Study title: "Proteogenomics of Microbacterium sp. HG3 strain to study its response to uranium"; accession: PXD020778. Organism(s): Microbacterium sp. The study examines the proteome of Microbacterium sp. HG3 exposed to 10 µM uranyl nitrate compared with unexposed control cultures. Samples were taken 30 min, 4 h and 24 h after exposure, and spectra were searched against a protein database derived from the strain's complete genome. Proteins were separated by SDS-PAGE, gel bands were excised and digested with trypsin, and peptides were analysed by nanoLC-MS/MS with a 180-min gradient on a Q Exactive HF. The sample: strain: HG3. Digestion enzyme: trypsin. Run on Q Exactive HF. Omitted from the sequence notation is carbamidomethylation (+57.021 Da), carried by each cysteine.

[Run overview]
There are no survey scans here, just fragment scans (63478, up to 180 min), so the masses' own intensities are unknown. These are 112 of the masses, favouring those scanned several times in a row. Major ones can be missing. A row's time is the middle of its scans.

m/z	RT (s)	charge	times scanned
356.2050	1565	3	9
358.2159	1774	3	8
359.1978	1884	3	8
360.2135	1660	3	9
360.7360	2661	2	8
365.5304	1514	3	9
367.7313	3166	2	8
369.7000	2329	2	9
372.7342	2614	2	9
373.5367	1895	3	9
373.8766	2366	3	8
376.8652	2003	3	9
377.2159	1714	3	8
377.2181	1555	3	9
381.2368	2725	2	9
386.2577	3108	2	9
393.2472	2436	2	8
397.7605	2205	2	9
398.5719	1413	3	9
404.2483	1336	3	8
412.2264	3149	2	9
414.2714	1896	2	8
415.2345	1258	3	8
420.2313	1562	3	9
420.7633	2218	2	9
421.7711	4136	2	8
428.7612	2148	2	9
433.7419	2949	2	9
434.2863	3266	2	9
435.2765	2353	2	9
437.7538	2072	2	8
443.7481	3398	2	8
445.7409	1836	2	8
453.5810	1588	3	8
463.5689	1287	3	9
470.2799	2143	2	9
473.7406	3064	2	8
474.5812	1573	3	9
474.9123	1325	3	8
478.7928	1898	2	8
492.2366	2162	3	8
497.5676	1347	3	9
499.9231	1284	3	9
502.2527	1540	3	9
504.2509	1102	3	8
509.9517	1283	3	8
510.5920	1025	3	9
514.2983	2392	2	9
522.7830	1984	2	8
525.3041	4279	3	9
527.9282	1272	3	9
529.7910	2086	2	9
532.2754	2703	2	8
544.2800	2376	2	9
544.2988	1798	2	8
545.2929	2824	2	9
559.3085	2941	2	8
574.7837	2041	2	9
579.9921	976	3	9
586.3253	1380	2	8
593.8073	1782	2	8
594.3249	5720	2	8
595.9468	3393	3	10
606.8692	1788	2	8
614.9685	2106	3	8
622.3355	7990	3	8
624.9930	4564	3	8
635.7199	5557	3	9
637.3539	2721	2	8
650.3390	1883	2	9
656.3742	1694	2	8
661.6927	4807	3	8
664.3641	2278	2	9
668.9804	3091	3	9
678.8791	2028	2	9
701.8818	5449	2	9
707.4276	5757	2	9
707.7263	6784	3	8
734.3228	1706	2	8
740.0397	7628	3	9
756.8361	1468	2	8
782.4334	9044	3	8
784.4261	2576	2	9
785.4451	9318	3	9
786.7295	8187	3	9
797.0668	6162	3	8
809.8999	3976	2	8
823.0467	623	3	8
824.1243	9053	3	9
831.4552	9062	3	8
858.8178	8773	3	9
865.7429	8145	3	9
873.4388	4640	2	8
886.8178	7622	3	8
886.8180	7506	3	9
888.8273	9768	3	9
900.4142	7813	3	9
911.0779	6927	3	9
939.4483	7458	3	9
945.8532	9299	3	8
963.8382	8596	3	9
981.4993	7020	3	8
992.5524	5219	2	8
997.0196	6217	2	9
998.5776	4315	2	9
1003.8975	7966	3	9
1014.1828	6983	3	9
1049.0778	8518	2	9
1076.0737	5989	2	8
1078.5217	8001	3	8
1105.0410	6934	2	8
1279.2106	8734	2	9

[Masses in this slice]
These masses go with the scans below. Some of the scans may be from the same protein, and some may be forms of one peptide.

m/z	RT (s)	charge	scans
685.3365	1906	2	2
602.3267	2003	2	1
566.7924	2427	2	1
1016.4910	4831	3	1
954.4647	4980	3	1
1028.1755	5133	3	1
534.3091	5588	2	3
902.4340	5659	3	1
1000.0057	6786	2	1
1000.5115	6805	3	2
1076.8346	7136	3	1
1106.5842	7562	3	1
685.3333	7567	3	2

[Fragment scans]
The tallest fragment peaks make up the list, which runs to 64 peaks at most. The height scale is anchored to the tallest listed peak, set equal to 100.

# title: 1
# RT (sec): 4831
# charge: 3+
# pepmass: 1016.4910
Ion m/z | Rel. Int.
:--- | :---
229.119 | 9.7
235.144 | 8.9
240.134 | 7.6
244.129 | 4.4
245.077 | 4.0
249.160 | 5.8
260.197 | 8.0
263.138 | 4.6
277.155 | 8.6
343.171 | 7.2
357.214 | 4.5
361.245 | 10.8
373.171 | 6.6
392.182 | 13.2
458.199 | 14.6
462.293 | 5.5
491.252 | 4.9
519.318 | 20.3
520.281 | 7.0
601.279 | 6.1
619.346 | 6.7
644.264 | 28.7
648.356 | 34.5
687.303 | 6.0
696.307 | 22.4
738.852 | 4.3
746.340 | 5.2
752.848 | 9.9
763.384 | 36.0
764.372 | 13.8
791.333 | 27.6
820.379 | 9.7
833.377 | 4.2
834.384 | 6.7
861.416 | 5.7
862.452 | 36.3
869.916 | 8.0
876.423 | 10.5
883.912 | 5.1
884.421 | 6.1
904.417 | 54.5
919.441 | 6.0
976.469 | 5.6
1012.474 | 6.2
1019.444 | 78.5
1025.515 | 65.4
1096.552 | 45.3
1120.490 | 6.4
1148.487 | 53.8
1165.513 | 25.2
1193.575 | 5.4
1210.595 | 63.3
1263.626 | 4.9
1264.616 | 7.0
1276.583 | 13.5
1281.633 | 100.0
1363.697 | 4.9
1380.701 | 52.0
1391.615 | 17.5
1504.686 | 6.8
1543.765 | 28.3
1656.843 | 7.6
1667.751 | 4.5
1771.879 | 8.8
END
Best candidate: ADRDGEFLDEKDLYVANAYVDEGTTLK (confidence 99%)
From: 50S ribosomal protein L22 (rplV, A0ACD4B4S6, Microbacterium maritypicum)
Fragment matches:
  260.197 y2 +LK
  361.245 y3 +T
  462.293 y4 +T
  519.318 y5 +G
  648.356 y6 +E
  763.384 y7 +D
  862.452 y8 +V
  1025.515 y9 +Y
  1096.552 y10 +A
  1210.595 y11 +N
  1281.633 y12 +A
  1380.701 y13 +V
  1543.765 y14 +Y
  1656.843 y15 +L
  1771.879 y16 +D
  343.171 b3 +ADR
  458.199 b4 +D
  644.264 b6 +GE
  791.333 b7 +F
  904.417 b8 +L
  1019.444 b9 +D
  1148.487 b10 +E
  1276.583 b11 +K
  1391.615 b12 +D
  696.307 b12++
  1504.686 b13 +L
  752.848 b13++
  1667.751 b14 +Y
  834.384 b14++
  883.912 b15++ +V
  919.441 b16++ +A
  1193.575 y11-NH3
  1263.626 y12-H2O
  1264.616 y12-NH3
  687.303 b12-H2O++
  876.423 a8
  1120.490 a10
  229.119 int LD
  235.144 int YV-CO
  244.129 int KD
  245.077 int DE
  249.160 int LY-CO
  263.138 int YV
  277.155 int LY
  357.214 int KDL
  373.171 int DEK
  392.182 int DLY
  491.252 int DLYV
  884.421 b15++ isotope

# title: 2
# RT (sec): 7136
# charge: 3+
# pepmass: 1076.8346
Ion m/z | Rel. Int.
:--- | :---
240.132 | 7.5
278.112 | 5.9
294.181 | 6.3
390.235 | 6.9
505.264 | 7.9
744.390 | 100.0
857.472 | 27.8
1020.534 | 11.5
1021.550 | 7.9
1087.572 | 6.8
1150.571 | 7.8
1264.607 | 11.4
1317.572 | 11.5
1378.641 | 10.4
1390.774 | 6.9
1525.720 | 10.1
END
Best candidate: TDAEGGEVTSEQIWSIFNDEYLPAADTAAK (confidence 90%)
Fragment matches:
  390.235 y4
  505.264 y5 +D
  744.390 y8 +PAA
  857.472 y9 +L
  1020.534 y10 +Y
  1264.607 y12 +DE
  1378.641 y13 +N
  1525.720 y14 +F
  1317.572 b13
  240.132 int PAA

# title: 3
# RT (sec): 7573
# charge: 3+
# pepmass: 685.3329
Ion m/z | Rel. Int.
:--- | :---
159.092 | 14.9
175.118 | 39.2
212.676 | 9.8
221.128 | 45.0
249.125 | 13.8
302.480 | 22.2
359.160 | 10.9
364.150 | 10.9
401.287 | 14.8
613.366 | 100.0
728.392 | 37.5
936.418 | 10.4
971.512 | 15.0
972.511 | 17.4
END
Best candidate: TFDLTDWGFSGVDPDLLR (confidence 90%)
From: Peptide ABC transporter substrate-binding protein (MLI01_09800, A0A4Y4B2U1, Microbacterium maritypicum)
Fragment matches:
  175.118 y1 +R
  401.287 y3 +LL
  613.366 y5 +PD
  728.392 y6 +D
  971.512 y9 +SGV
  249.125 b2 +TF
  364.150 b3 +D
  936.418 b8
  221.128 a2
  159.092 imm. W
  972.511 y9 isotope

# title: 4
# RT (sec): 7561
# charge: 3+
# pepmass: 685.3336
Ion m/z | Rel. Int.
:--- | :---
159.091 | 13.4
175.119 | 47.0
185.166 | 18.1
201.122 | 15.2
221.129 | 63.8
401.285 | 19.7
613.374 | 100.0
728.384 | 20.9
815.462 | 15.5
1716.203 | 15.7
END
The same precursor as scan 3 and at about the same time. The peaks in common include that scan's y1, y3, y5 and y6.
Best candidate: TFDLTDWGFSGVDPDLLR (confidence 60%)
From: Peptide ABC transporter substrate-binding protein (MLI01_09800, A0A4Y4B2U1, Microbacterium maritypicum), if the peptide is right
Fragment matches:
  175.119 y1 +R
  401.285 y3 +LL
  613.374 y5 +PD
  728.384 y6 +D
  221.129 a2
  159.091 imm. W

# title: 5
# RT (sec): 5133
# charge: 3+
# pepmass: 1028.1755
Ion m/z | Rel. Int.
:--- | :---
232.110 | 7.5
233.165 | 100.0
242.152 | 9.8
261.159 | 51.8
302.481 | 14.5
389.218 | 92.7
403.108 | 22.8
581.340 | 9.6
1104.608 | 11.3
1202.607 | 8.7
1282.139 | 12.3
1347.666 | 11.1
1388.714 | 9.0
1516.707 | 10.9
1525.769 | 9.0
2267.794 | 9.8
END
Best candidate: FLQMCAQDNMIVSRPSTPASYFHLLR (confidence 60%)
Fragment matches:
  1388.714 y12
  1282.139 y22++
  1347.666 y23++ +M
  261.159 b2 +FL
  389.218 b3 +Q
  233.165 a2
  242.152 int LQ

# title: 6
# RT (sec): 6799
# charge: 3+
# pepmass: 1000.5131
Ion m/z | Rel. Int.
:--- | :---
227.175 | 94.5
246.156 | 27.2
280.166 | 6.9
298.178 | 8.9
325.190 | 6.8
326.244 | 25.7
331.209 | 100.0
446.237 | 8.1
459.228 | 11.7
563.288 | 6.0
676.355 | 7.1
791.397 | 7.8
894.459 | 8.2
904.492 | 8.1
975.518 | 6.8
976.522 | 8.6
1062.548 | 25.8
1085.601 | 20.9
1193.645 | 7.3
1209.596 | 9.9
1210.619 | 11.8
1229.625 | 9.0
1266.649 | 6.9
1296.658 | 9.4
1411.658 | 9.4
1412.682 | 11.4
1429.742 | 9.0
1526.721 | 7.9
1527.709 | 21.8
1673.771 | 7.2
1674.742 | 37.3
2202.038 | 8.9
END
Best candidate: ARAIVHQPQILVFDDSFSALDLTTDAR (confidence 90%)
From: ABC transporter ATP-binding protein (PWF71_15410, A0AAJ5VAH2, Microbacterium maritypicum)
Fragment matches:
  246.156 y2 +AR
  563.288 y5 +TTD
  676.355 y6 +L
  791.397 y7 +D
  975.518 y9 +AL
  1062.548 y10 +S
  1209.596 y11 +F
  1296.658 y12 +S
  1411.658 y13 +D
  1526.721 y14 +D
  1673.771 y15 +F
  1210.619 b22-NH3++
  326.244 int ILV

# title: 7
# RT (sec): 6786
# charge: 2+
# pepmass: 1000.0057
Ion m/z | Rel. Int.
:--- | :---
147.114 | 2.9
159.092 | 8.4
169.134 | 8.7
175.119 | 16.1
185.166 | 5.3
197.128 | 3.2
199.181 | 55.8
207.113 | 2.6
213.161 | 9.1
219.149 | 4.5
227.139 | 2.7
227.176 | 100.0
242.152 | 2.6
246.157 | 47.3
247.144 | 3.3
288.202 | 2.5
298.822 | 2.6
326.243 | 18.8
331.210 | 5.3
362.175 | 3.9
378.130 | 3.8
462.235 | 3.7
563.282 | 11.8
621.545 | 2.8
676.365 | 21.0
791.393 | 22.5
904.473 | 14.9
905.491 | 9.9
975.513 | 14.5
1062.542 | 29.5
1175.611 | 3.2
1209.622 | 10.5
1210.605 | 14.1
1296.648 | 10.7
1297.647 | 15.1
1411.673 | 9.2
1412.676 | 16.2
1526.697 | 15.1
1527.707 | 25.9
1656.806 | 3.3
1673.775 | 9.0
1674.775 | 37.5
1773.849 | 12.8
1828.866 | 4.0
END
Compared with scan 6, this peptide measures about 1000.52 Da lighter. The peaks in common include that scan's y7, y9, y10, y11, y12, y13, y14 and y15.
Best candidate: ILVFDDSFSALDLTTDAR (confidence 99%)
From: ABC transporter ATP-binding protein (PWF71_15410, A0AAJ5VAH2, Microbacterium maritypicum)
Fragment matches:
  175.119 y1 +R
  246.157 y2 +A
  462.235 y4 +TD
  563.282 y5 +T
  676.365 y6 +L
  791.393 y7 +D
  904.473 y8 +L
  975.513 y9 +A
  1062.542 y10 +S
  1209.622 y11 +F
  1296.648 y12 +S
  1411.673 y13 +D
  1526.697 y14 +D
  1673.775 y15 +F
  227.176 b2 +IL
  326.243 b3 +V
  199.181 a2
  185.166 int LV-CO
  213.161 int LV
  219.149 int VF-CO
  247.144 int VF
  362.175 int VFD
  378.130 int FDD
  1297.647 y12 isotope
  1527.707 y14 isotope

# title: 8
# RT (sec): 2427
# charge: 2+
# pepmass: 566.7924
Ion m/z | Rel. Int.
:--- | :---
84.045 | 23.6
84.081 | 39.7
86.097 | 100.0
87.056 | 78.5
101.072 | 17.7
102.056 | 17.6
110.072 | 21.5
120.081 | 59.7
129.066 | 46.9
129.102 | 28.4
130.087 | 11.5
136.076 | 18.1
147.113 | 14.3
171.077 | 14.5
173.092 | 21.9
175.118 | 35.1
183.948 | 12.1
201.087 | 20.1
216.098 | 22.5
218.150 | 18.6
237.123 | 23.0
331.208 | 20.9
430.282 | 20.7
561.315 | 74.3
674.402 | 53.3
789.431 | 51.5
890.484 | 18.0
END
Best candidate: GANTDIMVVGR (confidence 99%)
From: ABC transporter ATP-binding protein (PWF71_15410, A0AAJ5VAH2, Microbacterium maritypicum)
Fragment matches:
  175.118 y1 +R
  331.208 y3 +VG
  430.282 y4 +V
  561.315 y5 +M
  674.402 y6 +I
  789.431 y7 +D
  890.484 y8 +T
  129.066 b2 +GA
  101.072 a2
  216.098 int NT
  86.097 imm. L/I
  87.056 imm. N

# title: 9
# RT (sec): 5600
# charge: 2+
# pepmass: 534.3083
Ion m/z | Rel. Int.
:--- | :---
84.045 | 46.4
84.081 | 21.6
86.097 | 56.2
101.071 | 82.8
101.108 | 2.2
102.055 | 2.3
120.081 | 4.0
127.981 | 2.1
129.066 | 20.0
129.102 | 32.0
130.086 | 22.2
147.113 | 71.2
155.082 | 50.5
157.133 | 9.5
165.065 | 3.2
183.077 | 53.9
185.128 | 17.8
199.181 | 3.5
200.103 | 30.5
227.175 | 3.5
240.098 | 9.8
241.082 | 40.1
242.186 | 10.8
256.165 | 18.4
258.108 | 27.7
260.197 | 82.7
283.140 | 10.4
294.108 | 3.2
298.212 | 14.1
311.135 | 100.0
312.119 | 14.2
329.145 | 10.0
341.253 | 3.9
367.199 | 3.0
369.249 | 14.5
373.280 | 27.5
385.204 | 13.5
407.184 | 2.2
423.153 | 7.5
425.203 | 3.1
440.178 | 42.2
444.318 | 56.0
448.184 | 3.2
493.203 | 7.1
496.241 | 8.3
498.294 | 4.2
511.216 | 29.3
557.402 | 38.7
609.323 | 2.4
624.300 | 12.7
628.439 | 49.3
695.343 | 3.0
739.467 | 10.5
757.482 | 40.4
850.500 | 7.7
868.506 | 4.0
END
Best candidate: (-17.03)-QAQEALAILK (confidence 99%)
From: 50S ribosomal protein L22 (rplV, A0ACD4B4S6, Microbacterium maritypicum)
Fragment matches:
  147.113 y1 +K
  260.197 y2 +L
  373.280 y3 +I
  444.318 y4 +A
  557.402 y5 +L
  628.439 y6 +A
  757.482 y7 +E
  183.077 b2 +(-17.03)-QA
  311.135 b3 +Q
  440.178 b4 +E
  511.216 b5 +A
  624.300 b6 +L
  695.343 b7 +A
  129.102 y1-H2O
  130.086 y1-NH3
  242.186 y2-H2O
  739.467 y7-H2O
  868.506 y8-NH3
  165.065 b2-H2O
  294.108 b3-NH3
  423.153 b4-NH3
  493.203 b5-H2O
  84.045 a1
  155.082 a2
  283.140 a3
  157.133 int AL-CO
  185.128 int AL
  199.181 int IL-CO
  200.103 int AQ
  227.175 int IL
  240.098 int QE-H2O
  256.165 int ALA
  258.108 int QE
  298.212 int LAI
  329.145 int AQE
  369.249 int ALAI
  84.081 imm. K-NH3
  86.097 imm. L/I
  101.071 imm. Q
  101.108 imm. K
  102.055 imm. E

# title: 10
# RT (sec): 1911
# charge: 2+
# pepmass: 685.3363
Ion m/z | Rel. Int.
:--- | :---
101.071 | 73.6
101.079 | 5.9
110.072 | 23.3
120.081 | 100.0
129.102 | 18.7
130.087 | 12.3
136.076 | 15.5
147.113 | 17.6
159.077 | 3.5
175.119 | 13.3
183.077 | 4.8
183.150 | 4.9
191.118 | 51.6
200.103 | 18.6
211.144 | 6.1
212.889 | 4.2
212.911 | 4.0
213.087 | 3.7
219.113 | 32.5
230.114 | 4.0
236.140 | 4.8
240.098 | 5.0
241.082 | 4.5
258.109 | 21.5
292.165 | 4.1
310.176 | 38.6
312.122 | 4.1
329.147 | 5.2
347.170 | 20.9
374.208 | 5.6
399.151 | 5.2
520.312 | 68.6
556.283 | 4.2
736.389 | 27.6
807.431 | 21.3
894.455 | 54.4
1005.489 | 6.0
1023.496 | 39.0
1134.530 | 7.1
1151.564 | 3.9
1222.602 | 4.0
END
Best candidate: FAQQ(+0.98)SASEPIYK (confidence 99%)
From: 50S ribosomal protein L22 (rplV, A0ACD4B4S6, Microbacterium maritypicum)
Fragment matches:
  147.113 y1 +K
  310.176 y2 +Y
  520.312 y4 +PI
  736.389 y6 +SE
  807.431 y7 +A
  894.455 y8 +S
  1023.496 y9 +Q(+0.98)
  1151.564 y10 +Q
  1222.602 y11 +A
  219.113 b2 +FA
  347.170 b3 +Q
  129.102 y1-H2O
  130.087 y1-NH3
  292.165 y2-H2O
  1005.489 y9-H2O
  1134.530 y10-NH3
  191.118 a2
  159.077 int SA
  183.150 int PI-CO
  200.103 int AQ
  211.144 int PI
  230.114 int QQ(+0.98)-CO
  258.109 int QQ(+0.98)
  329.147 int AQQ(+0.98)
  374.208 int PIY
  101.071 imm. Q
  120.081 imm. F
  136.076 imm. Y

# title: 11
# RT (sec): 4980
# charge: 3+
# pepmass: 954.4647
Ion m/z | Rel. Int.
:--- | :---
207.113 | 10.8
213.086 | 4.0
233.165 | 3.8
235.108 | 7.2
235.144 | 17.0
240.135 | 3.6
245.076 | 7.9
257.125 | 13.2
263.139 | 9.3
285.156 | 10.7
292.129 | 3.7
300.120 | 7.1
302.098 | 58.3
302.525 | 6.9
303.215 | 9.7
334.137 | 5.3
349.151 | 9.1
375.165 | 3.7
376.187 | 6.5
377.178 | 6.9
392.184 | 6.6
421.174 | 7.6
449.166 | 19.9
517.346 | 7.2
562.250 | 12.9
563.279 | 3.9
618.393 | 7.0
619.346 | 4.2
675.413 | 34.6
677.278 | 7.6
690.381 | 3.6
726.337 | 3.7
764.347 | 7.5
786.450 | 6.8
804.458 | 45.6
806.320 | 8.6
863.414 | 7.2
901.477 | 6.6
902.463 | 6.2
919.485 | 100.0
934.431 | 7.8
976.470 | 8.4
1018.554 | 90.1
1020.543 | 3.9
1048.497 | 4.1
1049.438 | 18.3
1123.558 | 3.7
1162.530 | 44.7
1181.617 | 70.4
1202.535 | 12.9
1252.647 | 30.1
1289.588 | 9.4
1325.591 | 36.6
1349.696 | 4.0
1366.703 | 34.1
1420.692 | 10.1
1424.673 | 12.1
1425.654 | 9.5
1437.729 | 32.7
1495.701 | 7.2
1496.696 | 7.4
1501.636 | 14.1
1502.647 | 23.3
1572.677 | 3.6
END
Best candidate: DGEFLDEKDLYVANAYVDEGTTLKR (confidence 99%)
From: 50S ribosomal protein L22 (rplV, A0ACD4B4S6, Microbacterium maritypicum)
Fragment matches:
  303.215 y2 +KR
  517.346 y4 +TL
  618.393 y5 +T
  675.413 y6 +G
  804.458 y7 +E
  919.485 y8 +D
  1018.554 y9 +V
  1181.617 y10 +Y
  1252.647 y11 +A
  1366.703 y12 +N
  1437.729 y13 +A
  302.098 b3 +DGE
  449.166 b4 +F
  562.250 b5 +L
  677.278 b6 +D
  806.320 b7 +E
  1049.438 b9 +KD
  1162.530 b10 +L
  1325.591 b11 +Y
  1424.673 b12 +V
  1495.701 b13 +A
  786.450 y7-H2O
  901.477 y8-H2O
  902.463 y8-NH3
  1420.692 y13-NH3
  421.174 a4
  207.113 int AY-CO
  235.108 int AY
  235.144 int YV-CO
  245.076 int DE
  257.125 int ANA
  263.139 int YV
  285.156 int VAN
  334.137 int GEF
  349.151 int NAY
  376.187 int FLD
  392.184 int DLY
  1496.696 b13 isotope

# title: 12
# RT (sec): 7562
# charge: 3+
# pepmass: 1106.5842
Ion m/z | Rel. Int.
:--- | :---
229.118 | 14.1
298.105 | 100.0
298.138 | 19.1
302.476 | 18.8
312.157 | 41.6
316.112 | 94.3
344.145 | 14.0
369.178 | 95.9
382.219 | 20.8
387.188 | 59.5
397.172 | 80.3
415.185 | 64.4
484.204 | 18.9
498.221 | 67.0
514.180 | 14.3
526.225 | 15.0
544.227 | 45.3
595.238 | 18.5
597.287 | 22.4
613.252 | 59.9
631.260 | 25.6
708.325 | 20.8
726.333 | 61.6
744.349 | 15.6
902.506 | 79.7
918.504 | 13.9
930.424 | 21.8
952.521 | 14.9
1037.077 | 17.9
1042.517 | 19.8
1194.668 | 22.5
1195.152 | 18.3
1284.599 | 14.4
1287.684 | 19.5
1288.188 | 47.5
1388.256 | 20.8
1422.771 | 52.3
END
Best candidate: EADVESLWDSIGLVPQRPFLFTGTVASNLR (confidence 90%)
From: ABC transporter ATP-binding protein (PWF71_15410, A0AAJ5VAH2, Microbacterium maritypicum)
Fragment matches:
  918.504 y9
  1422.771 y13
  902.506 y16++ +PQR
  1037.077 y19++ +GLV
  1194.668 y22++ +DSI
  1287.684 y23++ +W
  316.112 b3 +EAD
  415.185 b4 +V
  544.227 b5 +E
  631.260 b6 +S
  744.349 b7 +L
  930.424 b8 +W
  298.105 b3-H2O
  397.172 b4-H2O
  526.225 b5-H2O
  613.252 b6-H2O
  726.333 b7-H2O
  1284.599 b12-H2O
  387.188 a4
  229.118 int VE
  344.145 int DVE
  382.219 int PQR
  1288.188 y23++ isotope

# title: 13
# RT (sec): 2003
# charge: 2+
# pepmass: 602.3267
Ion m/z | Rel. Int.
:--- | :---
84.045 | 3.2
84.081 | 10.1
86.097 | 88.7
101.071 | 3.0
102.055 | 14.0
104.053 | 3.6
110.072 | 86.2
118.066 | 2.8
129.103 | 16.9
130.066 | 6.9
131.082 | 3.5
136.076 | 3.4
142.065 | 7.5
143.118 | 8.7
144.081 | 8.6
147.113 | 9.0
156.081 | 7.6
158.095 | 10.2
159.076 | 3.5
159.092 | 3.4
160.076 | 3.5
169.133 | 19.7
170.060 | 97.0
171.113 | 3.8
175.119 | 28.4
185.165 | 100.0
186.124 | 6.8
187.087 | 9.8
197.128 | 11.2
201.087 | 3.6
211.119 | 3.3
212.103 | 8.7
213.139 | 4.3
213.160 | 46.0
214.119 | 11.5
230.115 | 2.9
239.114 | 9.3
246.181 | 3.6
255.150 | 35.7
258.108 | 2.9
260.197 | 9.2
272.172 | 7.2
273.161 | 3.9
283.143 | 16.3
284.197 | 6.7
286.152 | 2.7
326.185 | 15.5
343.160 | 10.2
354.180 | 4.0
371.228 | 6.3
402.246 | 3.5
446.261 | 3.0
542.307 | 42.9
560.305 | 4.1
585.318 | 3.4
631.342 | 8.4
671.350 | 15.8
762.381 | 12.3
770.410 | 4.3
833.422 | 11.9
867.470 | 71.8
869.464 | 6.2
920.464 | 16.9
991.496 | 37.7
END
Best candidate: LVASAMANAQ(+0.98)VK (confidence 90%); LVASAMAN(+0.98)AQVK (confidence 5%)
From: 50S ribosomal protein L22 (rplV, A0ACD4B4S6, Microbacterium maritypicum)
Fragment matches, assuming the first:
  147.113 y1 +K
  246.181 y2 +V
  446.261 y4 +AQ(+0.98)
  560.305 y5 +N
  631.342 y6 +A
  762.381 y7 +M
  833.422 y8 +A
  991.496 y10 +AS
  213.160 b2 +LV
  284.197 b3 +A
  371.228 b4 +S
  129.103 y1-H2O
  185.165 a2
  212.103 int ASA-H2O
  230.115 int ASA
  84.081 imm. K-NH3
  86.097 imm. L/I
  104.053 imm. M

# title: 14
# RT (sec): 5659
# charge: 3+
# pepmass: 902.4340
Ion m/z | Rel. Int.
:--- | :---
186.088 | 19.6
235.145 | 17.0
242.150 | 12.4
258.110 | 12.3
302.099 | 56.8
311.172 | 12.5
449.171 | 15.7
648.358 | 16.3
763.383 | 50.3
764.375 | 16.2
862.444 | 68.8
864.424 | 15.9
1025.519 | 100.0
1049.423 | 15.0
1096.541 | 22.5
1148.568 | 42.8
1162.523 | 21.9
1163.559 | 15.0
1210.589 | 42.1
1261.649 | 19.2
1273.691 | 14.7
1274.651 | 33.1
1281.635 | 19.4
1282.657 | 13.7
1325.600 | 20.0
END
Compared with scan 11, the neutral mass is about 156.09 Da lighter. Recurring here: that scan's b3, b4, b9, b10 and b11. Moved by the same mass: that scan's y7 to 648.358 (y6 here), y8 to 763.383 (y7 here), y9 to 862.444 (y8 here), y10 to 1025.519 (y9 here), y11 to 1096.541 (y10 here).
Best candidate: DGEFLDEKDLYVANAYVDEGTTLK (confidence 99%)
From: 50S ribosomal protein L22 (rplV, A0ACD4B4S6, Microbacterium maritypicum)
Fragment matches:
  648.358 y6
  763.383 y7 +D
  862.444 y8 +V
  1025.519 y9 +Y
  1096.541 y10 +A
  1210.589 y11 +N
  1281.635 y12 +A
  302.099 b3 +DGE
  449.171 b4 +F
  1049.423 b9
  1162.523 b10 +L
  1325.600 b11 +Y
  186.088 int AN

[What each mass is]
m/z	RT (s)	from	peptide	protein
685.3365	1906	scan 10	FAQQ(+0.98)SASEPIYK	rplV
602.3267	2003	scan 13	LVASAMANAQ(+0.98)VK (site uncertain)	rplV
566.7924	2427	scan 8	GANTDIMVVGR	ABC transporter ATP-binding protein (A0AAJ5VAH2)
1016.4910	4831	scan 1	ADRDGEFLDEKDLYVANAYVDEGTTLK	rplV
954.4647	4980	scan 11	DGEFLDEKDLYVANAYVDEGTTLKR	rplV
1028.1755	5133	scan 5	FLQMCAQDNMIVSRPSTPASYFHLLR (uncertain)	-
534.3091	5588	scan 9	(-17.03)-QAQEALAILK	rplV
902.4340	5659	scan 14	DGEFLDEKDLYVANAYVDEGTTLK	rplV
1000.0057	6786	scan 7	ILVFDDSFSALDLTTDAR	ABC transporter ATP-binding protein (A0AAJ5VAH2)
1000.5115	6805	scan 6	ARAIVHQPQILVFDDSFSALDLTTDAR	ABC transporter ATP-binding protein (A0AAJ5VAH2)
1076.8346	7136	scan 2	TDAEGGEVTSEQIWSIFNDEYLPAADTAAK	-
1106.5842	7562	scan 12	EADVESLWDSIGLVPQRPFLFTGTVASNLR	ABC transporter ATP-binding protein (A0AAJ5VAH2)
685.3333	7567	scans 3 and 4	TFDLTDWGFSGVDPDLLR	Peptide ABC transporter substrate-binding protein (A0A4Y4B2U1)

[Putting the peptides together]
- Scans 1, 9, 10, 11, 13 and 14: 6 peptides of 50S ribosomal protein L22 (rplV, A0ACD4B4S6, Microbacterium maritypicum). These scans cover residues 29-90 of its 132 residues.
- Scans 6, 7, 8 and 12: 4 peptides of ABC transporter ATP-binding protein (PWF71_15410, A0AAJ5VAH2, Microbacterium maritypicum). These scans cover residues 222-232, 401-430 and 483-509 of its 575 residues.